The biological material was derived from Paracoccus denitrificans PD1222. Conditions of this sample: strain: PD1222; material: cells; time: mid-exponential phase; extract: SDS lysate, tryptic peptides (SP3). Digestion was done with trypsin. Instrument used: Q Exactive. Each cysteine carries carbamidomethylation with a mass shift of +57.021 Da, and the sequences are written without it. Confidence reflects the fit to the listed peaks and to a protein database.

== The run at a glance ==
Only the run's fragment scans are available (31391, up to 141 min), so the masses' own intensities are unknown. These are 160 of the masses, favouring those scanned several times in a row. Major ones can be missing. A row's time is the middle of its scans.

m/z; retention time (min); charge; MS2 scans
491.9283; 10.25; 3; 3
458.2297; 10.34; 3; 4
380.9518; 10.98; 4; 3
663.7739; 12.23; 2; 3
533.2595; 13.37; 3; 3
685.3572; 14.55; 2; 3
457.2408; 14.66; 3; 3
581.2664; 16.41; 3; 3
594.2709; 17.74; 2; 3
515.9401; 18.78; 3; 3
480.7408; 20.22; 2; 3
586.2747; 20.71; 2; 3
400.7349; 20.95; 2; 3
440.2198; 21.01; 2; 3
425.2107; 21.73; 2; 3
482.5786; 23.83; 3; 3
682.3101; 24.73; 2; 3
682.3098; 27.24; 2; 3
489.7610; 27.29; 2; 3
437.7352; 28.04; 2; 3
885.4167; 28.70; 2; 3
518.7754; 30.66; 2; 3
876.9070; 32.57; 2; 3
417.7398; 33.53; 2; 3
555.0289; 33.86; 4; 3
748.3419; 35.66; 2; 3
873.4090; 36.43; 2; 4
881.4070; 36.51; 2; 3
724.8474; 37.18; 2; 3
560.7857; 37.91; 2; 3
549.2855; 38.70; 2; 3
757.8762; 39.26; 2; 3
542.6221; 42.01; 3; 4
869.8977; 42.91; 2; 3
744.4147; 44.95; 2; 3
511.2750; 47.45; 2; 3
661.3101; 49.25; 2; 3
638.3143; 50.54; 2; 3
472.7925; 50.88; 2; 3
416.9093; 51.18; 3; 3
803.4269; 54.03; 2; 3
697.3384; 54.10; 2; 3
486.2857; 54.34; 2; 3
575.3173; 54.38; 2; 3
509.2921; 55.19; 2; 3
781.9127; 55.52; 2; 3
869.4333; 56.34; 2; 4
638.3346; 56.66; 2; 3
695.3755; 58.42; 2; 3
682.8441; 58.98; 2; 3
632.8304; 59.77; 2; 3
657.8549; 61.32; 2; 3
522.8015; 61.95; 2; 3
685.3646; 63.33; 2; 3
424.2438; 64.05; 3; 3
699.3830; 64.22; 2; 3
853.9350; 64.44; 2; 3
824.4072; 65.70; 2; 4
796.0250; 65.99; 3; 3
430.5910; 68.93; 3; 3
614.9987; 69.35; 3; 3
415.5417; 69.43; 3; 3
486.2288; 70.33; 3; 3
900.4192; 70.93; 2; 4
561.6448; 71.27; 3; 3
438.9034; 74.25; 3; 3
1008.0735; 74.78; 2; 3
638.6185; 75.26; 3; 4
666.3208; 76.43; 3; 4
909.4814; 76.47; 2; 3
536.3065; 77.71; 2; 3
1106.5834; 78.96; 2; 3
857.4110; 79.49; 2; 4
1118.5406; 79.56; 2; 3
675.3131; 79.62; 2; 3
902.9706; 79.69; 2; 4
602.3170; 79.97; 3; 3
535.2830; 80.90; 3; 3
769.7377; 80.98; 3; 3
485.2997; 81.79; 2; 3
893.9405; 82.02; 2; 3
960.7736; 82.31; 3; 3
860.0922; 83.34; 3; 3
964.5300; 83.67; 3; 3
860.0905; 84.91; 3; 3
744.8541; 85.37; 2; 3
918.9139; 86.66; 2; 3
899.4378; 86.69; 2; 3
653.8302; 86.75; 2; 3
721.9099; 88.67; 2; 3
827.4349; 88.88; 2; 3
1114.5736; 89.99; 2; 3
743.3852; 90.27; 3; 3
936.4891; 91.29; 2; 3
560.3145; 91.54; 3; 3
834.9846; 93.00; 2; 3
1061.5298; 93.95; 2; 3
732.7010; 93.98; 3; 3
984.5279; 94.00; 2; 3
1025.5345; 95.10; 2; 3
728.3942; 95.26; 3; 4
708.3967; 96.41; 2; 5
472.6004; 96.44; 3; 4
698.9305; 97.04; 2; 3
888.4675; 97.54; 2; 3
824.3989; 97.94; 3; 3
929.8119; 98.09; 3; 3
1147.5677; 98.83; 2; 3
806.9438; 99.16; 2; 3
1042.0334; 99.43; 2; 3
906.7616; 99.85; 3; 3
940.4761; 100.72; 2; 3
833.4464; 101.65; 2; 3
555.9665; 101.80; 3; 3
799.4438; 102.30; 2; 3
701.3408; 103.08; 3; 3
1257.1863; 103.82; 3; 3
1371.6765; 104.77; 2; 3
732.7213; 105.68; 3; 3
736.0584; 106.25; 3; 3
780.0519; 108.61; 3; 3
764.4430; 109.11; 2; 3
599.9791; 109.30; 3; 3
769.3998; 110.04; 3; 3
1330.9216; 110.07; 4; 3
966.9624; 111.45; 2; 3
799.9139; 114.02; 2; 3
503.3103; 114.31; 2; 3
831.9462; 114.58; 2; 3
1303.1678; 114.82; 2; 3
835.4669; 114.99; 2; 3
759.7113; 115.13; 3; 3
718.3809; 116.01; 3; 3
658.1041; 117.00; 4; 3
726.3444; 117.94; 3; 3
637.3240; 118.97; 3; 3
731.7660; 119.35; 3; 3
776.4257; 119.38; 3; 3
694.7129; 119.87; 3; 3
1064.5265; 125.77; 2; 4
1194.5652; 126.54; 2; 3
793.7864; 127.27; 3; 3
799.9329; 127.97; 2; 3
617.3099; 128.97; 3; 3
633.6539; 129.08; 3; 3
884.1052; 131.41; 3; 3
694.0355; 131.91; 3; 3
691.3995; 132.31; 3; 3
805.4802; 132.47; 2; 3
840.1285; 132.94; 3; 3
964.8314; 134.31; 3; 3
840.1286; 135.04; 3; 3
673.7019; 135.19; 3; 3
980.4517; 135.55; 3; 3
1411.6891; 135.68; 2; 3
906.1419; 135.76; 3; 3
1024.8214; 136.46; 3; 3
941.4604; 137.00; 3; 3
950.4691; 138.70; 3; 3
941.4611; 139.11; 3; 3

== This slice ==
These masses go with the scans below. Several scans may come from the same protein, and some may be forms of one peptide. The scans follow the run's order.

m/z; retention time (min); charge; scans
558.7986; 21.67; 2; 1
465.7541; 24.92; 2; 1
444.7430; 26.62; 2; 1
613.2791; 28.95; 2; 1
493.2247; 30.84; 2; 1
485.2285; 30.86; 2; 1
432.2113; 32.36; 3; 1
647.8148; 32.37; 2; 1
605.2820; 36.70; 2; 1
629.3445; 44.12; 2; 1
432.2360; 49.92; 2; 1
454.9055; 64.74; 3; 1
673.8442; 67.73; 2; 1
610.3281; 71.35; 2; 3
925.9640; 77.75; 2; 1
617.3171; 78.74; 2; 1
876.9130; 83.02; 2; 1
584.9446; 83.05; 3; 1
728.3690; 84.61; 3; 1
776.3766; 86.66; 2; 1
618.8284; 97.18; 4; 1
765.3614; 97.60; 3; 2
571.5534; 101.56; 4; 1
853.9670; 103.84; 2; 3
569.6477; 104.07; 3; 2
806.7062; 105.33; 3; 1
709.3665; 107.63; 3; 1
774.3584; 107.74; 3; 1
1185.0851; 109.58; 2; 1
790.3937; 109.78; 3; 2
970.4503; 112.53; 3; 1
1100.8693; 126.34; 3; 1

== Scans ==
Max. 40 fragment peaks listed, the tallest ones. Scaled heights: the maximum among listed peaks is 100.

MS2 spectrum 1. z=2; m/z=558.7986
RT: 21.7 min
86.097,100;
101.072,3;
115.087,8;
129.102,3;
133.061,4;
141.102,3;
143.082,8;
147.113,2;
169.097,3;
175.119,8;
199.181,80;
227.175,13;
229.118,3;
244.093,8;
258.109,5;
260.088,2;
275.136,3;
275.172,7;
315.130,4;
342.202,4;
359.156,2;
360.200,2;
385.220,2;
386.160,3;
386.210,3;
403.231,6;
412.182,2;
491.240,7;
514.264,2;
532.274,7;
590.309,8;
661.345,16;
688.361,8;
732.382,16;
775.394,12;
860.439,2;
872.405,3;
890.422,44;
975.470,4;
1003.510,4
Labelled peaks:
- y(1) +K, 147.113
- y(3) +GA, 275.172
- y(4) +Q, 403.231
- y(5) +E, 532.274
- y(7) +GV, 688.361
- y(8) +S, 775.394
- y(9) +D, 890.422
- y(10) +I, 1003.510
- b(2) +LI, 227.175
- b(3) +D, 342.202
- y(1)-H2O, 129.102
- y(4)-H2O, 385.220
- y(5)-H2O, 514.264
- y(9)-H2O, 872.405
- a(2), 199.181
- int(ID), 229.118
- int(DSG), 260.088
- int(EQG), 315.130
- int(DSGV), 359.156
- L/I immonium, 86.097
- Q immonium, 101.072
Best candidate: LIDSGVEQGAK [high, 99%]
Protein: methylmalonate-semialdehyde dehydrogenase (CoA acylating) (Pden_4479, A1BAJ9)
Apparently also in the isolation window: AADQAAVNAMR, 2+, precursor 559.27. Ions: b(2) 143.082, y(1) 175.119, b(3) 258.109, y(4) 491.240, y(5) 590.309, y(6) 661.345, y(7) 732.382, y(8) 860.439, y(9) 975.470

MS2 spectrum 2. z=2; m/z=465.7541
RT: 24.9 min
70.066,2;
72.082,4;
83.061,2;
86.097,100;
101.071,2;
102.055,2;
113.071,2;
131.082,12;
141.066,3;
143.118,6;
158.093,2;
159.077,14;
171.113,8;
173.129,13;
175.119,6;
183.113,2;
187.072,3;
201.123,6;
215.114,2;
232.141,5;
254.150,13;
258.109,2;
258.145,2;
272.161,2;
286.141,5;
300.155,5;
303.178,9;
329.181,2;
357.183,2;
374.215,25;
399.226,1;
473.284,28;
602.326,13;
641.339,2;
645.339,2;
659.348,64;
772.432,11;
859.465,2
Labelled peaks:
- y(1) +R, 175.119
- y(2) +G, 232.141
- y(3) +A, 303.178
- y(4) +A, 374.215
- y(5) +V, 473.284
- y(6) +E, 602.326
- y(7) +G, 659.348
- y(8) +L, 772.432
- y(9) +S, 859.465
- b(2) +AS, 159.077
- b(3) +L, 272.161
- b(4) +G, 329.181
- y(1)-NH3, 158.093
- y(2)-NH3, 215.114
- y(7)-H2O, 641.339
- b(2)-H2O, 141.066
- b(3)-H2O, 254.150
- a(2), 131.082
- int(LG-CO), 143.118
- int(LG), 171.113
- int(SL-CO), 173.129
- int(SL-H2O), 183.113
- int(GE), 187.072
- int(SL), 201.123
- int(SLG), 258.145
- int(GEV), 286.141
- int(LGE), 300.155
- int(LGEV), 399.226
- V immonium, 72.082
- L/I immonium, 86.097
- E immonium, 102.055
Best candidate: ASLGEVAAGR [high, 99%]
Protein: Phospho-2-dehydro-3-deoxyheptonate aldolase (Pden_3934, A1B906)

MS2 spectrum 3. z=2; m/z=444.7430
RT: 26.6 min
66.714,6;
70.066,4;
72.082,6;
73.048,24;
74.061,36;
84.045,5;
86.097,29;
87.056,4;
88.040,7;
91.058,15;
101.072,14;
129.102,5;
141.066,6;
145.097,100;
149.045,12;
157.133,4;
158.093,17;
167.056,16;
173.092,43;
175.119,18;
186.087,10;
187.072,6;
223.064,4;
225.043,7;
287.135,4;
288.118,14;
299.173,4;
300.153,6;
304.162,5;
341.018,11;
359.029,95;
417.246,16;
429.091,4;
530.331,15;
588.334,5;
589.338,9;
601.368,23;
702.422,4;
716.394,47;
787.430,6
Labelled peaks:
- y(1) +R, 175.119
- y(2) +E, 304.162
- y(3) +I, 417.246
- y(4) +L, 530.331
- y(5) +A, 601.368
- y(6) +D, 716.394
- y(7) +A, 787.430
- b(2) +TA, 173.092
- b(3) +D, 288.118
- y(1)-NH3, 158.093
- y(2)-NH3, 287.135
- a(1), 74.061
- a(2), 145.097
- int(AD), 187.072
- int(DAL), 300.153
- E-H2O immonium, 84.045
- L/I immonium, 86.097
- D immonium, 88.040
Best candidate: TADALIER [high, 99%]
Protein: methylmalonate-semialdehyde dehydrogenase (CoA acylating) (Pden_4479, A1BAJ9)

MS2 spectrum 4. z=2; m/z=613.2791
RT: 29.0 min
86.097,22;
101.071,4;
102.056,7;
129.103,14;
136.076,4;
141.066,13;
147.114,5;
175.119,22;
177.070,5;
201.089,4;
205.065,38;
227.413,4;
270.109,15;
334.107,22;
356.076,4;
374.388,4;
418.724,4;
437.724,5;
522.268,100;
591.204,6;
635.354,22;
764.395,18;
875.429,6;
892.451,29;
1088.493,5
Labelled peaks:
- y(1) +R, 175.119
- y(4) +PSY, 522.268
- y(5) +L, 635.354
- y(6) +E, 764.395
- y(7) +Q, 892.451
- b(2) +M[Oxidation]G, 205.065
- b(3) +E, 334.107
- b(5) +QE, 591.204
- y(7)-NH3, 875.429
- y(7)-H2O^2, 437.724
- b(2)-CH4SO, 141.066
- b(3)-CH4SO, 270.109
- a(2), 177.070
- L/I immonium, 86.097
- Q immonium, 101.071
- E immonium, 102.056
- Y immonium, 136.076
Best candidate: M[Oxidation]GEQELPSYR [high, 99%]
Protein: Phospho-2-dehydro-3-deoxyheptonate aldolase (Pden_3934, A1B906)

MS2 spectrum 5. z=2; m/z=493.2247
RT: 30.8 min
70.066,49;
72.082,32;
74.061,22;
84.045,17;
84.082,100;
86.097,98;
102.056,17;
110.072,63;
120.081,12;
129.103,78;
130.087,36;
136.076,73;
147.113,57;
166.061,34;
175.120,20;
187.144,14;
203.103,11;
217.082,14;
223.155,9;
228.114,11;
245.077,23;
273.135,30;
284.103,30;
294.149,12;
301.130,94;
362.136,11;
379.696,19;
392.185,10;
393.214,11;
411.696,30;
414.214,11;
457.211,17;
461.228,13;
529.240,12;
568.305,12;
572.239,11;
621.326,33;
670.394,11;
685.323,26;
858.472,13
Labelled peaks:
- y(1) +K, 147.113
- y(2) +M[Oxidation], 294.149
- y(3) +Y, 457.211
- y(4) +D, 572.239
- y(5) +L, 685.323
- y(6)^2 +H, 411.696
- b(2) +YH, 301.130
- b(3) +L, 414.214
- b(4) +D, 529.240
- y(1)-H2O, 129.103
- y(1)-NH3, 130.087
- y(3)-CH4SO, 393.214
- y(5)-CH4SO, 621.326
- y(6)-CH4SO^2, 379.696
- a(2), 273.135
- p-CH4SO^2, 461.228
- int(LDY), 392.185
- K-NH3 immonium, 84.082
- L/I immonium, 86.097
- H immonium, 110.072
- Y immonium, 136.076
Best candidate: YHLDYM[Oxidation]K [high, 99%]
Protein: Glutathione S-transferase, N-terminal domain (Pden_2289, A1B4D6)

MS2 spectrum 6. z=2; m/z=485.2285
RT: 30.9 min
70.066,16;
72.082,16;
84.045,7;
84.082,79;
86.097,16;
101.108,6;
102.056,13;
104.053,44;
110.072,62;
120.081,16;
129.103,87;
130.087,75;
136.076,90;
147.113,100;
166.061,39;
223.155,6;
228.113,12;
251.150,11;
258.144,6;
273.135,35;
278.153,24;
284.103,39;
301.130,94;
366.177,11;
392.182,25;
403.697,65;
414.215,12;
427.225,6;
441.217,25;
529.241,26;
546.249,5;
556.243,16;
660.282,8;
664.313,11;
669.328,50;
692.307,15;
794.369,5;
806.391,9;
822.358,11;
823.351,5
Against scan 5, the neutral mass is about 15.99 Da lighter. Shared peaks include that scan's b(2), b(3), b(4) and y(1). Shifted by that mass, divided by the ion's charge: that scan's y(2) to 278.153, y(3) to 441.217, y(4) to 556.243, y(5) to 669.328, y(6)^2 to 403.697.
Labelled peaks:
- y(1) +K, 147.113
- y(2) +M, 278.153
- y(3) +Y, 441.217
- y(4) +D, 556.243
- y(5) +L, 669.328
- y(6) +H, 806.391
- y(6)^2, 403.697
- b(2) +YH, 301.130
- b(3) +L, 414.215
- b(4) +D, 529.241
- b(5) +Y, 692.307
- b(6) +M, 823.351
- y(1)-H2O, 129.103
- y(1)-NH3, 130.087
- a(2), 273.135
- a(5), 664.313
- int(HL-CO), 223.155
- int(HL), 251.150
- int(HLD), 366.177
- int(LDY), 392.182
- K-NH3 immonium, 84.082
- L/I immonium, 86.097
- K immonium, 101.108
- M immonium, 104.053
- H immonium, 110.072
- Y immonium, 136.076
Best candidate: YHLDYMK [high, 99%]
Protein: Glutathione S-transferase, N-terminal domain (Pden_2289, A1B4D6)

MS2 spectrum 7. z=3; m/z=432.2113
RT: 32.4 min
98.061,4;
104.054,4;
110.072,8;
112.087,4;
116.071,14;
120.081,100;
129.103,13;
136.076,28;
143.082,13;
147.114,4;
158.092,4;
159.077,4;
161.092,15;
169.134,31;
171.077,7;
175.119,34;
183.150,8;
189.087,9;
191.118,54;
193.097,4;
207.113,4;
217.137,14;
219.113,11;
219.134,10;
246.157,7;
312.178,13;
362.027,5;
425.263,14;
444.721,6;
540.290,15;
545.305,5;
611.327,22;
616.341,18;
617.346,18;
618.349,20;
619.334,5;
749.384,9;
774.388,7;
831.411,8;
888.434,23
Labelled peaks:
- y(1) +R, 175.119
- y(2) +H, 312.178
- y(3) +I, 425.263
- y(4) +D, 540.290
- y(5) +A, 611.327
- y(6) +Y, 774.388
- y(7) +G, 831.411
- y(8) +G, 888.434
- y(8)^2, 444.721
- b(2) +AF, 219.113
- y(1)-NH3, 158.092
- a(2), 191.118
- int(TG), 159.077
- int(ST-CO), 161.092
- int(ST-H2O), 171.077
- int(ST), 189.087
- H immonium, 110.072
- R-NH3 immonium, 112.087
- F immonium, 120.081
- Y immonium, 136.076
Best candidate: AFSTGGYADIHR [high, 99%]
Protein: Phospho-2-dehydro-3-deoxyheptonate aldolase (Pden_3934, A1B906)

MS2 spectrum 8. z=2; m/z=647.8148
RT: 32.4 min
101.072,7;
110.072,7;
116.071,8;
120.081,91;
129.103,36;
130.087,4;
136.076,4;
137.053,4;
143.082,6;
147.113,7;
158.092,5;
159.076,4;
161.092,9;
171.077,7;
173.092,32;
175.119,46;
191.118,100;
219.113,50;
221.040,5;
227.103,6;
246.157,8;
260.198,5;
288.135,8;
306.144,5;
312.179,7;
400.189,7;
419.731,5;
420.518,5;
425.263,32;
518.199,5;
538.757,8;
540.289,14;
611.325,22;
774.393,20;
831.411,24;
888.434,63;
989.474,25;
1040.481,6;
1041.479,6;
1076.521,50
Same neutral mass as scan 7, in a different charge state and at about the same time. Recurring here: that scan's y(1), y(2), y(3), y(4), y(5), y(6), y(7) and y(8).
Labelled peaks:
- y(1) +R, 175.119
- y(2) +H, 312.179
- y(3) +I, 425.263
- y(4) +D, 540.289
- y(5) +A, 611.325
- y(6) +Y, 774.393
- y(7) +G, 831.411
- y(8) +G, 888.434
- y(9) +T, 989.474
- y(10) +S, 1076.521
- y(10)^2, 538.757
- b(2) +AF, 219.113
- b(3) +S, 306.144
- y(1)-NH3, 158.092
- b(3)-H2O, 288.135
- a(2), 191.118
- int(TG), 159.076
- H immonium, 110.072
- F immonium, 120.081
- Y immonium, 136.076
Best candidate: AFSTGGYADIHR [high, 99%]
Protein: Phospho-2-dehydro-3-deoxyheptonate aldolase (Pden_3934, A1B906)

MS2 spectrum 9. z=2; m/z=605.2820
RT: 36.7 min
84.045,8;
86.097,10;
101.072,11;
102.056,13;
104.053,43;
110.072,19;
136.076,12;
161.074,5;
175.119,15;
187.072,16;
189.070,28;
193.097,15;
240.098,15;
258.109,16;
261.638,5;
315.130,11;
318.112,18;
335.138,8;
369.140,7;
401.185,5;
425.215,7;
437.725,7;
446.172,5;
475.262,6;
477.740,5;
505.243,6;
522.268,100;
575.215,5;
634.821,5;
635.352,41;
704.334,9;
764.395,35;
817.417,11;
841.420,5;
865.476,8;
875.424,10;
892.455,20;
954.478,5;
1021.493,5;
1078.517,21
Compared with scan 4, this peptide measures about 15.99 Da lighter. Shared peaks include that scan's y(1), y(4), y(5), y(6) and y(7). Shifted by that mass: that scan's b(2) to 189.070, b(3) to 318.112, b(5) to 575.215.
Labelled peaks:
- y(1) +R, 175.119
- y(3) +SY, 425.215
- y(4) +P, 522.268
- y(5) +L, 635.352
- y(6) +E, 764.395
- y(7) +Q, 892.455
- y(8) +E, 1021.493
- y(9) +G, 1078.517
- b(2) +MG, 189.070
- b(3) +E, 318.112
- b(4) +Q, 446.172
- b(5) +E, 575.215
- y(4)-NH3, 505.243
- y(7)-NH3, 875.424
- y(7)-H2O^2, 437.725
- a(2), 161.074
- int(GE), 187.072
- int(EQ-H2O), 240.098
- int(EQ), 258.109
- int(GEQ), 315.130
- E-H2O immonium, 84.045
- L/I immonium, 86.097
- Q immonium, 101.072
- E immonium, 102.056
- M immonium, 104.053
- Y immonium, 136.076
Best candidate: MGEQELPSYR [high, 99%]
Protein: Phospho-2-dehydro-3-deoxyheptonate aldolase (Pden_3934, A1B906)

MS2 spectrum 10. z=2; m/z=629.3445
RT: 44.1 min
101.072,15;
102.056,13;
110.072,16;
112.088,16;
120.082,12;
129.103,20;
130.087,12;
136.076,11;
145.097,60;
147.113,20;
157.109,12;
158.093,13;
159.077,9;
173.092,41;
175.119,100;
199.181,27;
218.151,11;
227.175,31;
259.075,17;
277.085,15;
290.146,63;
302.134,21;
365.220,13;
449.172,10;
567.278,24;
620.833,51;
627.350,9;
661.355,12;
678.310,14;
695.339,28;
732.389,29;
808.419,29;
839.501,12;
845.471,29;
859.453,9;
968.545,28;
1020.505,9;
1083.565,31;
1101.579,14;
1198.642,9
Labelled peaks:
- y(1) +R, 175.119
- y(2) +D, 290.146
- y(7), 859.453
- y(9) +IE, 1101.579
- b(5), 627.350
- b(7) +LV, 839.501
- b(8) +E, 968.545
- b(9) +D, 1083.565
- y(1)-H2O, 157.109
- y(1)-NH3, 158.093
- p-NH3^2, 620.833
- E immonium, 102.056
- R-NH3 immonium, 112.088
Best candidate: RIEVELVEDR [high, 99%]
Protein: Glutathione S-transferase, N-terminal domain (Pden_2289, A1B4D6)
Apparently also in the isolation window: TAEM[Oxidation]IQSDFAK, 2+, precursor 628.79. Ions: y(1) 147.113, b(2) 173.092, y(2) 218.151, b(3) 302.134, y(3) 365.220, b(4) 449.172, y(5) 567.278, y(6) 695.339, y(7) 808.419

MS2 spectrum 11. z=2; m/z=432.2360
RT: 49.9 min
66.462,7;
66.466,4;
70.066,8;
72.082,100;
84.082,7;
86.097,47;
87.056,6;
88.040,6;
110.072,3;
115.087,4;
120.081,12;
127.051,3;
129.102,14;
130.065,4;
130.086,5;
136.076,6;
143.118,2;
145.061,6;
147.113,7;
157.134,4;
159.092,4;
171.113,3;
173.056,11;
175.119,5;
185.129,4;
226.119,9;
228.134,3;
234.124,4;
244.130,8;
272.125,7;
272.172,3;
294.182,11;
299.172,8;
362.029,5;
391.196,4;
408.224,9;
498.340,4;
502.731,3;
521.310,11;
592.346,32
Labelled peaks:
- y(1) +K, 147.113
- y(2) +F, 294.182
- y(3) +N, 408.224
- y(4) +L, 521.310
- y(5) +A, 592.346
- b(2) +DG, 173.056
- b(3) +V, 272.125
- y(1)-H2O, 129.102
- y(1)-NH3, 130.086
- y(3)-NH3, 391.196
- a(1), 88.040
- a(2), 145.061
- a(3), 244.130
- int(VA-CO), 143.118
- int(AL-CO), 157.134
- int(VA), 171.113
- int(AL), 185.129
- int(LN), 228.134
- int(ALN), 299.172
- V immonium, 72.082
- K-NH3 immonium, 84.082
- L/I immonium, 86.097
- N immonium, 87.056
- F immonium, 120.081
Best candidate: DGVALNFK [high, 99%]
Protein: methylmalonate-semialdehyde dehydrogenase (CoA acylating) (Pden_4479, A1BAJ9)

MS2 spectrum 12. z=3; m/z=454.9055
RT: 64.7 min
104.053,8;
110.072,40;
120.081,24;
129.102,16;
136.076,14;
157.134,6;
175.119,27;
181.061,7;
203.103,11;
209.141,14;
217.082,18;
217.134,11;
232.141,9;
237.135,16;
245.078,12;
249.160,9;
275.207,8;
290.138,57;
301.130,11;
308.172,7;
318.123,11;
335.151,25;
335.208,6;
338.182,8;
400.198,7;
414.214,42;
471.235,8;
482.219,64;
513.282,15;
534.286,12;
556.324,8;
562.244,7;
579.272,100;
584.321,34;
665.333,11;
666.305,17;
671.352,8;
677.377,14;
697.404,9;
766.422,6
Labelled peaks:
- y(1) +R, 175.119
- y(2) +C, 335.151
- y(3) +F, 482.219
- y(4) +P, 579.272
- y(4)^2, 290.138
- y(5) +S, 666.305
- b(3) +LYH, 414.214
- b(4) +V, 513.282
- b(5) +A, 584.321
- b(6) +L, 697.404
- y(2)-NH3, 318.123
- y(4)-NH3, 562.244
- b(7)-H2O, 766.422
- a(2), 249.160
- a(5), 556.324
- int(HV-CO), 209.141
- int(HV), 237.135
- int(YH), 301.130
- int(HVA), 308.172
- int(YHV), 400.198
- int(YHVA), 471.235
- H immonium, 110.072
- F immonium, 120.081
- Y immonium, 136.076
Best candidate: LYHVALSPFCR [high, 99%]
Protein: Glutathione S-transferase, N-terminal domain (Pden_2289, A1B4D6)

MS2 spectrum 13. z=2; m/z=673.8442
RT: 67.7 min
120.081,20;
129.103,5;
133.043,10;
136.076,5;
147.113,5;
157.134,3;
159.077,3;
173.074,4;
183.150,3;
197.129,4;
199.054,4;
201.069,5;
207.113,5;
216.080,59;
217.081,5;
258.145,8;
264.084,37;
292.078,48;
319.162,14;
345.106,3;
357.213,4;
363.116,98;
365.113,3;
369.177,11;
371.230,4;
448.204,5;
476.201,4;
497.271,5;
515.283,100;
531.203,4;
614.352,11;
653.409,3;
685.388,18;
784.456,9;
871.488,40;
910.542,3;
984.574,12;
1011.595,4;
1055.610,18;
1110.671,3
Labelled peaks:
- y(1) +K, 147.113
- y(3) +GD, 319.162
- y(5) +PV, 515.283
- y(6) +V, 614.352
- y(7) +A, 685.388
- y(8) +V, 784.456
- y(9) +S, 871.488
- y(10) +I, 984.574
- y(11) +A, 1055.610
- b(2) +CM, 292.078
- b(3) +A, 363.116
- b(4) +I, 476.201
- y(1)-H2O, 129.103
- y(5)-H2O, 497.271
- b(3)-H2O, 345.106
- a(1), 133.043
- a(2), 264.084
- a(4), 448.204
- int(VP), 197.129
- int(SVA), 258.145
- int(SVAV), 357.213
- int(PVGD), 369.177
- int(AISV), 371.230
Best candidate: CMAISVAVPVGDK [high, 99%]
Protein: methylmalonate-semialdehyde dehydrogenase (CoA acylating) (Pden_4479, A1BAJ9)

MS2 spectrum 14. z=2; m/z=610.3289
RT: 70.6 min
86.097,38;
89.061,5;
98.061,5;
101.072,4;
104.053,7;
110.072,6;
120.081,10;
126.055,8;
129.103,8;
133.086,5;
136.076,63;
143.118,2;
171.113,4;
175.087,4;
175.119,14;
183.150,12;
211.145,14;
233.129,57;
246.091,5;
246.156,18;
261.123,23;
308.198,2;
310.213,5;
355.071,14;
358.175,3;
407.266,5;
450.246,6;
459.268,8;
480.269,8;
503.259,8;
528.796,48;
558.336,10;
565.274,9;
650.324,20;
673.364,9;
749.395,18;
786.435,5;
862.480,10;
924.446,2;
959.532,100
Labelled peaks:
- y(1) +R, 175.119
- y(2) +A, 246.156
- y(5) +AGE, 503.259
- y(6) +F, 650.324
- y(7) +V, 749.395
- y(8) +L, 862.480
- y(9) +P, 959.532
- y(9)^2, 480.269
- y(10)^2 +P, 528.796
- b(2) +YP, 261.123
- b(3) +P, 358.175
- a(2), 233.129
- int(PL-CO), 183.150
- int(PL), 211.145
- int(PPL), 308.198
- int(PLV), 310.213
- int(PPLV), 407.266
- L/I immonium, 86.097
- F immonium, 120.081
- Y immonium, 136.076
Best candidate: YPPLVFAGEAR [high, 99%]
Protein: Phospho-2-dehydro-3-deoxyheptonate aldolase (Pden_3934, A1B906)

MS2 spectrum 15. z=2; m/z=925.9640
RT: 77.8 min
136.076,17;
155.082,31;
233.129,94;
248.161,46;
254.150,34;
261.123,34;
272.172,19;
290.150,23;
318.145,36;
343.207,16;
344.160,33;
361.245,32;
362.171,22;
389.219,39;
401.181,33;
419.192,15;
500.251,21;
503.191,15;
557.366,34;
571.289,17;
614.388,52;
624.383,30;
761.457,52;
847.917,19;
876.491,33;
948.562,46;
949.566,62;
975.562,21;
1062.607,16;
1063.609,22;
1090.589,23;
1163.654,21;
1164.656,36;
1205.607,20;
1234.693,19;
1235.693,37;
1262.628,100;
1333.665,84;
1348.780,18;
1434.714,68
Labelled peaks:
- y(2) +TK, 248.161
- y(3) +I, 361.245
- y(5) +PV, 557.366
- y(6) +G, 614.388
- y(7) +F, 761.457
- y(8) +D, 876.491
- y(10) +DV, 1090.589
- y(11) +D, 1205.607
- y(12) +G, 1262.628
- y(13) +A, 1333.665
- y(14) +T, 1434.714
- y(16)^2 +PY, 847.917
- b(3) +VGP, 254.150
- b(5)-H2O, 500.251
- b(6)-H2O, 571.289
- int(GP), 155.082
- int(PY-CO), 233.129
- int(PY), 261.123
- int(GPY), 318.145
- int(PYT-H2O), 344.160
- int(PYT), 362.171
- int(GPYT), 419.192
- Y immonium, 136.076
Best candidate: VGPYTAGDDVDFGPVITK [high, 99%]
Protein: methylmalonate-semialdehyde dehydrogenase (CoA acylating) (Pden_4479, A1BAJ9)
Apparently also in the isolation window: MNQELATNPLNPLAAPR, 2+, precursor 925.48. Ions: y(2) 272.172, y(3) 343.207, b(4) 503.191, y(6) 624.383, y(9) 948.562, y(10) 1062.607, y(11) 1163.654, y(12) 1234.693

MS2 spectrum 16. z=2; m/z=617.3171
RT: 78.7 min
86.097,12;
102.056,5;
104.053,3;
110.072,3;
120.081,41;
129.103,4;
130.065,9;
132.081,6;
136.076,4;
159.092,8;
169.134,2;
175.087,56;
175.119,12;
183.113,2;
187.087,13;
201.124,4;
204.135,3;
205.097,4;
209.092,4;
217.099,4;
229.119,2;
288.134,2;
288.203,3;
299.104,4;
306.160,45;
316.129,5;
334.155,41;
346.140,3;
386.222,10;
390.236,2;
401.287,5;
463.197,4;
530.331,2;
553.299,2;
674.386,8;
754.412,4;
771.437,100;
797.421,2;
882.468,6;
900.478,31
Labelled peaks:
- y(1) +R, 175.119
- y(2) +L, 288.203
- y(3) +I, 401.287
- y(4) +E, 530.331
- y(6) +GS, 674.386
- y(7) +P, 771.437
- y(7)^2, 386.222
- y(8) +E, 900.478
- b(2) +FW, 334.155
- b(3) +E, 463.197
- y(7)-NH3, 754.412
- y(8)-H2O, 882.468
- a(2), 306.160
- int(WE-CO), 288.134
- int(WE), 316.129
- L/I immonium, 86.097
- E immonium, 102.056
- F immonium, 120.081
- W immonium, 159.092
Best candidate: FWEPGSEILR [high, 99%]
Protein: Glutathione S-transferase, N-terminal domain (Pden_2289, A1B4D6)

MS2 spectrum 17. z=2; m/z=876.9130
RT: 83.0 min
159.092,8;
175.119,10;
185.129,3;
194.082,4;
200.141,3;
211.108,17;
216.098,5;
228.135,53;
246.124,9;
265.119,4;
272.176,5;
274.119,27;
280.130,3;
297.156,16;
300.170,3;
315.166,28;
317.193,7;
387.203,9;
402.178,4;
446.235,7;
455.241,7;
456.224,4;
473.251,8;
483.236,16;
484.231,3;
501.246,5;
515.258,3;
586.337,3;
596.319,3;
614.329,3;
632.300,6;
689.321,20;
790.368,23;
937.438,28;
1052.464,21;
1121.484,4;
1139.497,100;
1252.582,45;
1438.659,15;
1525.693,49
Labelled peaks:
- y(1) +R, 175.119
- y(3) +AA, 317.193
- y(4) +E, 446.235
- y(6) +GE, 632.300
- y(7) +G, 689.321
- y(8) +T, 790.368
- y(9) +F, 937.438
- y(10) +D, 1052.464
- y(11) +S, 1139.497
- y(12) +I, 1252.582
- y(13) +W, 1438.659
- y(14) +S, 1525.693
- b(2) +VQ, 228.135
- b(3) +S, 315.166
- b(4) +W, 501.246
- b(5) +I, 614.329
- y(3)-NH3, 300.170
- y(11)-H2O, 1121.484
- b(2)-NH3, 211.108
- b(3)-H2O, 297.156
- b(4)-H2O, 483.236
- b(5)-H2O, 596.319
- a(2), 200.141
- a(4), 473.251
- a(5), 586.337
- int(QS), 216.098
- int(SW-CO), 246.124
- int(SW), 274.119
- int(SWI), 387.203
- int(QSW), 402.178
- int(QSWI), 515.258
- W immonium, 159.092
Best candidate: VQSWISDFTGGEEAAR [high, 99%]
Protein: Phospho-2-dehydro-3-deoxyheptonate aldolase (Pden_3934, A1B906)

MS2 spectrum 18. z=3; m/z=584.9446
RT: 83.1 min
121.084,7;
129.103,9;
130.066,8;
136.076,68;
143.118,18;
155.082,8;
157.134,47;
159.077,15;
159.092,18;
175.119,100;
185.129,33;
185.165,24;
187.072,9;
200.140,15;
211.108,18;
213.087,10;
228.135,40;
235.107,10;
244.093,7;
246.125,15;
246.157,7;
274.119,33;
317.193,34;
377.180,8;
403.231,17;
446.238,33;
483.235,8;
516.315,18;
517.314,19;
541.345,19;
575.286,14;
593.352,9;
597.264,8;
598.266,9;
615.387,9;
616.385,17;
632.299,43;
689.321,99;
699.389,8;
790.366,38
Same neutral mass as scan 17, at another charge and at about the same time. Shared peaks include that scan's b(2), y(1), y(3), y(4), y(6), y(7) and y(8).
Labelled peaks:
- y(1) +R, 175.119
- y(2) +A, 246.157
- y(3) +A, 317.193
- y(4) +E, 446.238
- y(5) +E, 575.286
- y(6) +G, 632.299
- y(7) +G, 689.321
- y(8) +T, 790.366
- b(2) +VQ, 228.135
- b(2)-NH3, 211.108
- b(4)-H2O, 483.235
- a(2), 200.140
- int(TG), 159.077
- int(GE), 187.072
- int(GGE), 244.093
- int(SW-CO), 246.125
- int(SW), 274.119
- W immonium, 159.092
Best candidate: VQSWISDFTGGEEAAR [high, 99%]
Protein: Phospho-2-dehydro-3-deoxyheptonate aldolase (Pden_3934, A1B906)

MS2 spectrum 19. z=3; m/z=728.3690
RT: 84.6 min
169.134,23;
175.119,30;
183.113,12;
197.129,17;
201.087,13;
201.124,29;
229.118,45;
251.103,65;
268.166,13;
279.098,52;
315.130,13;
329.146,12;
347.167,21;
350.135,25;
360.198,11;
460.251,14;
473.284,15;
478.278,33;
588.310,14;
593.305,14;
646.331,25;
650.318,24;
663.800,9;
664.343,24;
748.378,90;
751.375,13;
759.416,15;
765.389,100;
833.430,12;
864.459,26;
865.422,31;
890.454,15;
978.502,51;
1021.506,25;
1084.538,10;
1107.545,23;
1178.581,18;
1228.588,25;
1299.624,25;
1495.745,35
Labelled peaks:
- y(1) +R, 175.119
- y(3) +GD, 347.167
- y(4) +I, 460.251
- y(5) +W, 646.331
- y(6) +I, 759.416
- y(7) +M, 890.454
- y(9) +GH, 1084.538
- y(11) +GS, 1228.588
- y(12) +A, 1299.624
- y(12)^2, 650.318
- y(14) +PV, 1495.745
- y(14)^2, 748.378
- y(16)^2 +GL, 833.430
- b(2) +ID, 229.118
- a(2), 201.124
- int(GLP), 268.166
Best candidate: IDSTTGLPVAGSGHMIWIGDR [high, 99%]
Protein: Phospho-2-dehydro-3-deoxyheptonate aldolase (Pden_3934, A1B906)
Apparently also in the isolation window: DYAENVTADFGVR, 2+, precursor 728.84. Ions: b(2) 279.098, b(3) 350.135, y(4) 478.278, y(5) 593.305, y(6) 664.343, y(7) 765.389, y(8) 864.459, y(9) 978.502, y(10) 1107.545, y(11) 1178.581

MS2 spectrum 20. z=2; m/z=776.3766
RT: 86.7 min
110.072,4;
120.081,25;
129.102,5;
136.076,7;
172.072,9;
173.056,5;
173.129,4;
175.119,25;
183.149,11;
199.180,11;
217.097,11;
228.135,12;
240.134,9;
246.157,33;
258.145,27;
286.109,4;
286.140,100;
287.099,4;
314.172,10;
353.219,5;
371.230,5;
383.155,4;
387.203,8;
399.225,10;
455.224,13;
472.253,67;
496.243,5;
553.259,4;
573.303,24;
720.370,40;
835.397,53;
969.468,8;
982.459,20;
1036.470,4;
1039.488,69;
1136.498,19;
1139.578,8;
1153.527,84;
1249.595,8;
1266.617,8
Labelled peaks:
- y(1) +R, 175.119
- y(2) +A, 246.157
- y(4) +PE, 472.253
- y(5) +T, 573.303
- y(6) +F, 720.370
- y(7) +D, 835.397
- y(8) +F, 982.459
- y(9) +G, 1039.488
- y(10) +N, 1153.527
- y(11) +I, 1266.617
- b(2) +GD, 173.056
- b(3) +I, 286.140
- b(4) +I, 399.225
- y(4)-NH3, 455.224
- y(10)-NH3, 1136.498
- y(11)-NH3, 1249.595
- b(5)-NH3, 496.243
- b(6)-NH3, 553.259
- a(3), 258.145
- a(4), 371.230
- int(NG), 172.072
- int(IN), 228.135
- F immonium, 120.081
Best candidate: GDIINGFDFTPEAR [high, 99%]
Protein: Phospho-2-dehydro-3-deoxyheptonate aldolase (Pden_3934, A1B906)

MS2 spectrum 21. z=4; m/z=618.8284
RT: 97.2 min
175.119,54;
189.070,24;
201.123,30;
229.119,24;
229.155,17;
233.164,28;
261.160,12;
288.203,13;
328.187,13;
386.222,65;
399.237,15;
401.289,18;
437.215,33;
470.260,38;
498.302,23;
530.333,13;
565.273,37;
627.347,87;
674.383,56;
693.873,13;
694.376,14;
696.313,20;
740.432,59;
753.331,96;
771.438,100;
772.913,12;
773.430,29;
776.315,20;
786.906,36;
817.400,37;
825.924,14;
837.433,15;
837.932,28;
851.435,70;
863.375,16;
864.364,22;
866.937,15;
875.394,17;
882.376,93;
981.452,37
Against scan 16, the neutral mass is about 1238.66 Da heavier. Recurring here: scan 16's y(1), y(2), y(3), y(4), y(6), y(7) and y(7)^2.
Labelled peaks:
- y(1) +R, 175.119
- y(2) +L, 288.203
- y(3) +I, 401.289
- y(4) +E, 530.333
- y(6) +GS, 674.383
- y(7) +P, 771.438
- y(7)^2, 386.222
- y(13)^2, 817.400
- y(14)^2 +V, 866.937
- b(3) +RIE, 399.237
- b(4) +V, 498.302
- b(5) +E, 627.347
- b(6) +L, 740.432
- b(11)^2, 693.873
- b(12)^2 +W, 786.906
- b(13)^2 +E, 851.435
- int(EV-CO), 201.123
- int(EV), 229.119
- b(11)^2 13C, 694.376
Best candidate: RIEVELVEDRFWEPGSEILR [high, 99%]
Protein: Glutathione S-transferase, N-terminal domain (Pden_2289, A1B4D6)
Apparently also in the isolation window: GMETEVEVVEGMQFDR, 3+, precursor 619.28. Ions: b(2) 189.070, y(3) 437.215, y(4) 565.273, y(5) 696.313, y(6) 753.331, b(7) 776.315, y(7) 882.376, y(8) 981.452

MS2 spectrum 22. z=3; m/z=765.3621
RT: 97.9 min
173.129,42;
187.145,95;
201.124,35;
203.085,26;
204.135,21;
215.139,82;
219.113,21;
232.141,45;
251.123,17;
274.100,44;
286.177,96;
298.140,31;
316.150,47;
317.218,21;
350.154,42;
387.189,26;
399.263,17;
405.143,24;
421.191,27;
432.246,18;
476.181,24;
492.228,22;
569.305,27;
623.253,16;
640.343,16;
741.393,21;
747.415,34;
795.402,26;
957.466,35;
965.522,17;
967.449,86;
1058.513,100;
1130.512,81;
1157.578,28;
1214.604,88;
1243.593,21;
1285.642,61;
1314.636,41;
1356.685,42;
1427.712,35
Labelled peaks:
- y(2) +GK, 204.135
- y(3) +L, 317.218
- y(4) +D, 432.246
- y(5) +H, 569.305
- y(6) +A, 640.343
- y(7) +T, 741.393
- y(9) +SE, 957.466
- y(10) +T, 1058.513
- y(11) +V, 1157.578
- y(12) +G, 1214.604
- y(13) +A, 1285.642
- y(14) +A, 1356.685
- y(15) +A, 1427.712
- b(2) +IS, 201.124
- b(3) +D, 316.150
- b(4) +A, 387.189
- b(3)-H2O, 298.140
- a(2), 173.129
- int(AM), 203.085
- int(AF), 219.113
- int(MAF), 350.154
- int(SDAM), 405.143
- int(AMAF), 421.191
Best candidate: ISDAMAFMAAAGVTSETAHDLGK [high, 99%]
Protein: Phospho-2-dehydro-3-deoxyheptonate aldolase (Pden_3934, A1B906)

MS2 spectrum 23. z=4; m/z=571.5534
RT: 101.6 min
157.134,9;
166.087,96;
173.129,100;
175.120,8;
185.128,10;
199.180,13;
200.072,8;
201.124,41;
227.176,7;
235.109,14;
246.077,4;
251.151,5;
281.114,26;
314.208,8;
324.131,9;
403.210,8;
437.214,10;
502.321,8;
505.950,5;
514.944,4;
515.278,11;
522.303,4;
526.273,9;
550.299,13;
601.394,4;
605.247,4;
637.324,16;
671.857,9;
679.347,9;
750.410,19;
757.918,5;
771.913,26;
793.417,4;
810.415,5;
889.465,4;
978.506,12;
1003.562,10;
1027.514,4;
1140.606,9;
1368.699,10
Labelled peaks:
- y(1) +F, 166.087
- y(2) +D, 281.114
- b(2) +SL, 201.124
- b(3) +L, 314.208
- b(7), 750.410
- b(10) +PGV, 1003.562
- b(15)^2, 771.913
- b(15)^3, 514.944
- a(2), 173.129
- int(LA-CO), 157.134
- int(LA), 185.128
- int(LL-CO), 199.180
- int(LL), 227.176
- int(YA), 235.109
- int(HL), 251.151
- int(ADH), 324.131
- int(HPAP), 403.210
- int(LADH), 437.214
Best candidate: SLLADHLPGVHPAPHYALLDF [fairly high, 90%]
Protein: Glutathione S-transferase, N-terminal domain (Pden_2289, A1B4D6)

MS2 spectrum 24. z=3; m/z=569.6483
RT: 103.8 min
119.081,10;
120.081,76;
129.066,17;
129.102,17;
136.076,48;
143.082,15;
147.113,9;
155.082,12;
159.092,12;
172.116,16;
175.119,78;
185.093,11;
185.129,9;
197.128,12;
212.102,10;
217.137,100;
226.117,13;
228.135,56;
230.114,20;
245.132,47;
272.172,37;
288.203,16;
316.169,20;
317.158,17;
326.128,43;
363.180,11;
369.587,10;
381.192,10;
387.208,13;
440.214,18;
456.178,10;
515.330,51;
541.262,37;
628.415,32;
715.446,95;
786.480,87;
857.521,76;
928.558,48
Labelled peaks:
- y(1) +R, 175.119
- y(2) +L, 288.203
- y(4) +NL, 515.330
- y(5) +L, 628.415
- y(6) +S, 715.446
- y(7) +A, 786.480
- y(8) +A, 857.521
- y(9) +A, 928.558
- b(2) +ML, 245.132
- b(3) +A, 316.169
- b(4) +A, 387.208
- a(2), 217.137
- int(AA), 143.082
- int(LA), 185.129
- int(TQ-H2O), 212.102
- int(LN), 228.135
- int(TQ), 230.114
- Y immonium, 136.076
Best candidate: MLAAYTQAAASLNLLR [high, 99%]
Protein: Phospho-2-dehydro-3-deoxyheptonate aldolase (Pden_3934, A1B906)

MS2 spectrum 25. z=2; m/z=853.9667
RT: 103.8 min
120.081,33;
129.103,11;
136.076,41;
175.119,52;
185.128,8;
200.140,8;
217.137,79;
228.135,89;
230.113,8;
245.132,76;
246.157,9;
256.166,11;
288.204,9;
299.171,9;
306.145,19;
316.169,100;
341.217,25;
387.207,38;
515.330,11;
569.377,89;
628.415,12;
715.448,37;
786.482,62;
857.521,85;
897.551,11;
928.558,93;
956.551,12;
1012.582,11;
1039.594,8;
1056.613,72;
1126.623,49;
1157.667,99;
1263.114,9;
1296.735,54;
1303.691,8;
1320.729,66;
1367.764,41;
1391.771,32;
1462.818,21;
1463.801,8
Same neutral mass as scan 24, at another charge and at about the same time. The peaks in common include scan 24's y(1), y(2), y(4), y(5), y(6), y(7), y(8) and y(9).
Labelled peaks:
- y(1) +R, 175.119
- y(2) +L, 288.204
- y(4) +NL, 515.330
- y(5) +L, 628.415
- y(6) +S, 715.448
- y(7) +A, 786.482
- y(8) +A, 857.521
- y(9) +A, 928.558
- y(10) +Q, 1056.613
- y(11) +T, 1157.667
- y(12) +Y, 1320.729
- y(13) +A, 1391.771
- b(2) +ML, 245.132
- b(3) +A, 316.169
- b(4) +A, 387.207
- y(10)-NH3, 1039.594
- y(12)-NH3, 1303.691
- a(2), 217.137
- int(LA), 185.128
- int(TQ), 230.113
- int(LAA), 256.166
- int(AAY), 306.145
- Y immonium, 136.076
Best candidate: MLAAYTQAAASLNLLR [high, 99%]
Protein: Phospho-2-dehydro-3-deoxyheptonate aldolase (Pden_3934, A1B906)
Apparently also in the isolation window: INIAGLNDNTIPILAR, 2+, precursor 854.49. Ions: b(2) 228.135, y(2) 246.157, b(3) 341.217, y(5) 569.377, y(8) 897.551, y(9) 1012.582, y(10) 1126.623, y(12) 1296.735, y(13) 1367.764

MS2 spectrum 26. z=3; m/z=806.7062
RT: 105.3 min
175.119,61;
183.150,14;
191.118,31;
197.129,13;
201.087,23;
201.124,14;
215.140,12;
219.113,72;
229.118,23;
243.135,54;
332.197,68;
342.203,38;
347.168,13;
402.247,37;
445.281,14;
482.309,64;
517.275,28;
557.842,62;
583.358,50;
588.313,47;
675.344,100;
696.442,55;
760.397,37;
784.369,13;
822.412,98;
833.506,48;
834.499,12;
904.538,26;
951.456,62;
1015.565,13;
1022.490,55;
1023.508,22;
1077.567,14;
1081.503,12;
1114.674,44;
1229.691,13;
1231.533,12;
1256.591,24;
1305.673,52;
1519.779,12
Labelled peaks:
- y(1) +R, 175.119
- y(3) +NI, 402.247
- y(4) +D, 517.275
- y(5) +A, 588.313
- y(6) +S, 675.344
- y(7) +F, 822.412
- y(8) +E, 951.456
- y(9) +A, 1022.490
- y(11) +SF, 1256.591
- b(2) +AF, 219.113
- b(3) +L, 332.197
- b(4) +L, 445.281
- b(12)-H2O, 1231.533
- a(2), 191.118
- int(AE), 201.087
Best candidate: AFLLQGGDCAESFAEFSADNIR [high, 99%]
Protein: Phospho-2-dehydro-3-deoxyheptonate aldolase (Pden_3934, A1B906)
Apparently also in the isolation window: LEVIHGDALEIDPLAHLTPPIR, 3+, precursor 807.12. Ions: b(2) 243.135, b(3) 342.203, y(4) 482.309, y(5) 583.358, y(6) 696.442, y(7) 833.506, y(8) 904.538, y(10) 1114.674, b(12) 1305.673

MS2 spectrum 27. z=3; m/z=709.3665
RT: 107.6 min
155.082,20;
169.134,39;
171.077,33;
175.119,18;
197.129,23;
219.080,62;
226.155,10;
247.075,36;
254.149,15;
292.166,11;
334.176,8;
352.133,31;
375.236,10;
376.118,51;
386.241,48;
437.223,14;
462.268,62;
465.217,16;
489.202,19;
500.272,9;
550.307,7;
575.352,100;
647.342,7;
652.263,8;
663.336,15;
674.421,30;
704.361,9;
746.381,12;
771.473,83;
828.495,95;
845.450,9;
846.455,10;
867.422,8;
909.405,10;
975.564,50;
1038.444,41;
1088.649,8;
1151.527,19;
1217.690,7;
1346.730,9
Labelled peaks:
- y(1) +R, 175.119
- y(3) +TV, 375.236
- y(4) +S, 462.268
- y(5) +L, 575.352
- y(6) +V, 674.421
- y(7) +P, 771.473
- y(7)^2, 386.241
- y(8) +G, 828.495
- y(9) +F, 975.564
- y(10) +I, 1088.649
- y(11) +E, 1217.690
- y(12) +E, 1346.730
- b(2) +DM, 247.075
- b(3) +E, 376.118
- b(4) +I, 489.202
- b(5) +Y, 652.263
- b(7) +KE, 909.405
- b(8) +E, 1038.444
- b(9) +I, 1151.527
- b(15)-H2O^2, 867.422
- a(2), 219.080
- int(GP), 155.082
- int(PV-CO), 169.134
- int(PV), 197.129
- int(GPV), 254.149
- int(YK), 292.166
- int(KEEI), 500.272
Best candidate: DMEIYKEEIFGPVLSTVR [high, 99%]
Protein: methylmalonate-semialdehyde dehydrogenase (CoA acylating) (Pden_4479, A1BAJ9)

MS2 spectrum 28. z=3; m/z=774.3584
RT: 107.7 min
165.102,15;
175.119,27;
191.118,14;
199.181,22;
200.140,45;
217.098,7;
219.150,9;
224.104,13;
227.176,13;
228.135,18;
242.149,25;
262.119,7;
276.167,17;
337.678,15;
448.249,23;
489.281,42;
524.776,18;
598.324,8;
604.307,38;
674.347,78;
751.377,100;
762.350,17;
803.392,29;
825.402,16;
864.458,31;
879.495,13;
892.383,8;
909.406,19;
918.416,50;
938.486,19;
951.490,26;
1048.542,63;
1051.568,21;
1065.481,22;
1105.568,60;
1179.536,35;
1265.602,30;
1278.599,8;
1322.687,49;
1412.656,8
Labelled peaks:
- y(1) +R, 175.119
- y(2) +T, 276.167
- y(4) +NV, 489.281
- y(5) +D, 604.307
- y(6) +F, 751.377
- y(7) +L, 864.458
- y(8) +S, 951.490
- y(9) +P, 1048.542
- y(9)^2, 524.776
- y(10) +G, 1105.568
- y(11) +C, 1265.602
- y(12) +F, 1412.656
- b(2) +IQ, 242.149
- b(7), 762.350
- b(8) +F, 909.406
- b(8)-NH3, 892.383
Best candidate: IQGYENGFFCGPSLFDNVTR [high, 99%]
Protein: methylmalonate-semialdehyde dehydrogenase (CoA acylating) (Pden_4479, A1BAJ9)

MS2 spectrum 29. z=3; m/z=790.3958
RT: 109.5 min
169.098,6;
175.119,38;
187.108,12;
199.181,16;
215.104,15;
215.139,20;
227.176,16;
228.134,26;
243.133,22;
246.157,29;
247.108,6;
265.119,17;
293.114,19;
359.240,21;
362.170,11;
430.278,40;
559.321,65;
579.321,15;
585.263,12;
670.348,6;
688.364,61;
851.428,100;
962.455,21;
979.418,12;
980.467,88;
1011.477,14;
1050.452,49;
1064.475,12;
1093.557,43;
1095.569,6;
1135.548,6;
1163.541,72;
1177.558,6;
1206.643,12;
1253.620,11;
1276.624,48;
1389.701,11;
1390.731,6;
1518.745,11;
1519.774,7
Labelled peaks:
- y(1) +R, 175.119
- y(2) +A, 246.157
- y(3) +L, 359.240
- y(4) +A, 430.278
- y(5) +E, 559.321
- y(6) +E, 688.364
- y(7) +Y, 851.428
- y(8) +E, 980.467
- y(9) +L, 1093.557
- y(10) +L, 1206.643
- y(19)^2, 1135.548
- b(2) +VD, 215.104
- b(3) +F, 362.170
- b(8), 979.418
- b(9) +A, 1050.452
- b(10) +L, 1163.541
- b(11) +L, 1276.624
- b(12) +L, 1389.701
- b(13) +E, 1518.745
- y(6)-H2O, 670.348
- y(8)-H2O, 962.455
- a(2), 187.108
- int(LL-CO), 199.181
- int(LE-CO), 215.139
- int(LL), 227.176
- int(LE), 243.133
- int(YT-H2O), 247.108
- int(YT), 265.119
- int(EY), 293.114
Best candidate: VDFYTSHEALLLEYEEALAR [high, 99%]
Protein: Phospho-2-dehydro-3-deoxyheptonate aldolase (Pden_3934, A1B906)

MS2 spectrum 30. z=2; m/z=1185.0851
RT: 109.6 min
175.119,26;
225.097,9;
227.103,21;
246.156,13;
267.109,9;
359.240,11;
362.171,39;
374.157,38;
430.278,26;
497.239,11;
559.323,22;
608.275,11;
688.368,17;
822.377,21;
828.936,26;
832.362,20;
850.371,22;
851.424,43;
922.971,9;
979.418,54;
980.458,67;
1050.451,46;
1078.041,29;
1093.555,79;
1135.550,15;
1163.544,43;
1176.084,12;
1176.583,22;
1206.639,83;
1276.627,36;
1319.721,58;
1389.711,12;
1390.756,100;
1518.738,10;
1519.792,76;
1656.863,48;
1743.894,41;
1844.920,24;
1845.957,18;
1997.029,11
Same neutral mass as scan 29, in a different charge state and at about the same time. The peaks in common include that scan's y(4), y(5), y(6), y(7), y(8), y(9), y(10) and y(19)^2.
Labelled peaks:
- y(1) +R, 175.119
- y(2) +A, 246.156
- y(3) +L, 359.240
- y(4) +A, 430.278
- y(5) +E, 559.323
- y(6) +E, 688.368
- y(7) +Y, 851.424
- y(8) +E, 980.458
- y(9) +L, 1093.555
- y(10) +L, 1206.639
- y(11) +L, 1319.721
- y(12) +A, 1390.756
- y(13) +E, 1519.792
- y(14) +H, 1656.863
- y(14)^2, 828.936
- y(15) +S, 1743.894
- y(16) +T, 1844.920
- y(16)^2, 922.971
- y(18)^2 +FY, 1078.041
- y(19)^2 +D, 1135.550
- b(3) +VDF, 362.171
- b(7), 850.371
- b(8) +E, 979.418
- b(9) +A, 1050.451
- b(10) +L, 1163.544
- b(11) +L, 1276.627
- b(12) +L, 1389.711
- b(13) +E, 1518.738
- b(5)-H2O, 608.275
- b(7)-H2O, 832.362
- a(7), 822.377
- p-H2O^2, 1176.084
- p-NH3^2, 1176.583
- int(SH), 225.097
- int(HE), 267.109
Best candidate: VDFYTSHEALLLEYEEALAR [high, 99%]
Protein: Phospho-2-dehydro-3-deoxyheptonate aldolase (Pden_3934, A1B906)

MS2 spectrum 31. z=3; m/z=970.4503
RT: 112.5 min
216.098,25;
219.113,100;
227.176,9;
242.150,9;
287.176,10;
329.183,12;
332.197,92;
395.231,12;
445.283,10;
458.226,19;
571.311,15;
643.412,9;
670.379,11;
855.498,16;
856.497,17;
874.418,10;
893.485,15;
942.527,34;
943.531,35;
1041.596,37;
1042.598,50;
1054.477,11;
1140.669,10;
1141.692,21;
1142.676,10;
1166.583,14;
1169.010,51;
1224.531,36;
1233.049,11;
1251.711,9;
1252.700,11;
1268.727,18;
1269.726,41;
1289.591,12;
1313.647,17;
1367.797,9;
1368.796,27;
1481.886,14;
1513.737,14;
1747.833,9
Relative to scan 26, the neutral mass is about 491.23 Da heavier. Shared peaks include scan 26's b(2), b(3) and b(4). Shifted by that mass: that scan's y(3) to 893.485 (y(7) here), y(6) to 1166.583 (y(10) here), y(7) to 1313.647 (y(11) here), y(9) to 1513.737 (y(13) here), y(11) to 1747.833 (y(15) here).
Labelled peaks:
- y(3) +TFK, 395.231
- y(7), 893.485
- y(10) +SAD, 1166.583
- y(11) +F, 1313.647
- y(13) +AE, 1513.737
- y(15) +SF, 1747.833
- y(15)^2, 874.418
- y(18)^2 +CAE, 1054.477
- y(21)^2 +GGD, 1169.010
- y(22)^2 +Q, 1233.049
- y(23)^2 +L, 1289.591
- b(2) +AF, 219.113
- b(3) +L, 332.197
- b(4) +L, 445.283
- y(22)-NH3^2, 1224.531
- int(LL), 227.176
- int(LQ), 242.150
Best candidate: AFLLQGGDCAESFAEFSADNIRDTFK [fairly high, 90%]
Protein: Phospho-2-dehydro-3-deoxyheptonate aldolase (Pden_3934, A1B906)
Apparently also in the isolation window: TNIELVQVVSPDEIILR, 2+, precursor 969.55. Ions: b(2) 216.098, b(3) 329.183, b(4) 458.226, b(5) 571.311, y(5) 643.412, b(6) 670.379, y(7) 855.498, y(8) 942.527, y(9) 1041.596, y(10) 1140.669, y(11) 1268.727, y(12) 1367.797

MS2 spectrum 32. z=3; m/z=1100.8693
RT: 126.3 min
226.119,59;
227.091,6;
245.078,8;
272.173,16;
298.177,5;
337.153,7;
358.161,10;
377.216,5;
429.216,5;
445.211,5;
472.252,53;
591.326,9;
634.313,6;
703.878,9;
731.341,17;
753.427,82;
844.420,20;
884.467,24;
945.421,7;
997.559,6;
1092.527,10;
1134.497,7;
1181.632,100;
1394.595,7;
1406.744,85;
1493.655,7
Labelled peaks:
- y(4), 472.252
- y(7) +PAL, 753.427
- y(7)^2, 377.216
- y(8) +M, 884.467
- y(9) +L, 997.559
- y(11) +PS, 1181.632
- y(11)^2, 591.326
- y(13) +PQ, 1406.744
- y(13)^2, 703.878
- b(4), 445.211
- b(7) +SQA, 731.341
- b(8) +I, 844.420
- int(QP), 226.119
- int(DE), 245.078
- int(PSL), 298.177
- int(LDE), 358.161
- int(PSLM), 429.216
Best candidate: LMAESQAICEYLDEIQPQPSLMPALPAER [fairly high, 90%]
Protein: Glutathione S-transferase, N-terminal domain (Pden_2289, A1B4D6)

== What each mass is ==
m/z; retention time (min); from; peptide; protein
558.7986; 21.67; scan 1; LIDSGVEQGAK; methylmalonate-semialdehyde dehydrogenase (CoA acylating) (A1BAJ9)
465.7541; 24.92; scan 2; ASLGEVAAGR; Phospho-2-dehydro-3-deoxyheptonate aldolase (A1B906)
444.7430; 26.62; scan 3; TADALIER; methylmalonate-semialdehyde dehydrogenase (CoA acylating) (A1BAJ9)
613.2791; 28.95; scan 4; M[Oxidation]GEQELPSYR; Phospho-2-dehydro-3-deoxyheptonate aldolase (A1B906)
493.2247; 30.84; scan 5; YHLDYM[Oxidation]K; Glutathione S-transferase, N-terminal domain (A1B4D6)
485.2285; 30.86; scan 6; YHLDYMK; Glutathione S-transferase, N-terminal domain (A1B4D6)
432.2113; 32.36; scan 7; AFSTGGYADIHR; Phospho-2-dehydro-3-deoxyheptonate aldolase (A1B906)
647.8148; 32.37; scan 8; AFSTGGYADIHR; Phospho-2-dehydro-3-deoxyheptonate aldolase (A1B906)
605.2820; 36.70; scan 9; MGEQELPSYR; Phospho-2-dehydro-3-deoxyheptonate aldolase (A1B906)
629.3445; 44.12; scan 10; RIEVELVEDR; Glutathione S-transferase, N-terminal domain (A1B4D6)
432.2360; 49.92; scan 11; DGVALNFK; methylmalonate-semialdehyde dehydrogenase (CoA acylating) (A1BAJ9)
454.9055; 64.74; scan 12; LYHVALSPFCR; Glutathione S-transferase, N-terminal domain (A1B4D6)
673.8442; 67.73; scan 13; CMAISVAVPVGDK; methylmalonate-semialdehyde dehydrogenase (CoA acylating) (A1BAJ9)
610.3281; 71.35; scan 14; YPPLVFAGEAR; Phospho-2-dehydro-3-deoxyheptonate aldolase (A1B906)
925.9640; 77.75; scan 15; VGPYTAGDDVDFGPVITK; methylmalonate-semialdehyde dehydrogenase (CoA acylating) (A1BAJ9)
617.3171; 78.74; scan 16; FWEPGSEILR; Glutathione S-transferase, N-terminal domain (A1B4D6)
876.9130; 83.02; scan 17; VQSWISDFTGGEEAAR; Phospho-2-dehydro-3-deoxyheptonate aldolase (A1B906)
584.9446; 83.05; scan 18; VQSWISDFTGGEEAAR; Phospho-2-dehydro-3-deoxyheptonate aldolase (A1B906)
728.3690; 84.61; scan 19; IDSTTGLPVAGSGHMIWIGDR; Phospho-2-dehydro-3-deoxyheptonate aldolase (A1B906)
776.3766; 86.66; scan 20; GDIINGFDFTPEAR; Phospho-2-dehydro-3-deoxyheptonate aldolase (A1B906)
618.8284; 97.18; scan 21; RIEVELVEDRFWEPGSEILR; Glutathione S-transferase, N-terminal domain (A1B4D6)
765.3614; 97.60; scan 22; ISDAMAFMAAAGVTSETAHDLGK; Phospho-2-dehydro-3-deoxyheptonate aldolase (A1B906)
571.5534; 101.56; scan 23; SLLADHLPGVHPAPHYALLDF; Glutathione S-transferase, N-terminal domain (A1B4D6)
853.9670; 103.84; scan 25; MLAAYTQAAASLNLLR; Phospho-2-dehydro-3-deoxyheptonate aldolase (A1B906)
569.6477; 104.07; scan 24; MLAAYTQAAASLNLLR; Phospho-2-dehydro-3-deoxyheptonate aldolase (A1B906)
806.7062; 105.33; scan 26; AFLLQGGDCAESFAEFSADNIR; Phospho-2-dehydro-3-deoxyheptonate aldolase (A1B906)
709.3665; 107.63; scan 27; DMEIYKEEIFGPVLSTVR; methylmalonate-semialdehyde dehydrogenase (CoA acylating) (A1BAJ9)
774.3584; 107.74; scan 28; IQGYENGFFCGPSLFDNVTR; methylmalonate-semialdehyde dehydrogenase (CoA acylating) (A1BAJ9)
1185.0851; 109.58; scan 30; VDFYTSHEALLLEYEEALAR; Phospho-2-dehydro-3-deoxyheptonate aldolase (A1B906)
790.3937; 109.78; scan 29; VDFYTSHEALLLEYEEALAR; Phospho-2-dehydro-3-deoxyheptonate aldolase (A1B906)
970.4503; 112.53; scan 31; AFLLQGGDCAESFAEFSADNIRDTFK; Phospho-2-dehydro-3-deoxyheptonate aldolase (A1B906)
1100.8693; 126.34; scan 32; LMAESQAICEYLDEIQPQPSLMPALPAER; Glutathione S-transferase, N-terminal domain (A1B4D6)

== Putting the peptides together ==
- Scans 1, 3, 11, 13, 15, 27 and 28: 7 peptides of methylmalonate-semialdehyde dehydrogenase (CoA acylating) (Pden_4479, A1BAJ9). These scans cover residues 281-301, 311-328, 337-347, 357-394 and 489-496 of its 499 residues.
- Scans 2, 4, 7, 8, 9, 14, 17, 18, 19, 20, 22, 24, 25, 26, 29, 30 and 31: 12 peptides of Phospho-2-dehydro-3-deoxyheptonate aldolase (Pden_3934, A1B906). These scans cover residues 58-68, 72-107, 145-168, 175-218 and 226-289 of its 480 residues.
- Scans 5, 6, 10, 12, 16, 21, 23 and 32: 7 peptides of Glutathione S-transferase, N-terminal domain (Pden_2289, A1B4D6). These scans cover residues 35-45, 55-74, 90-118, 169-175 and 232-252 of its 252 residues.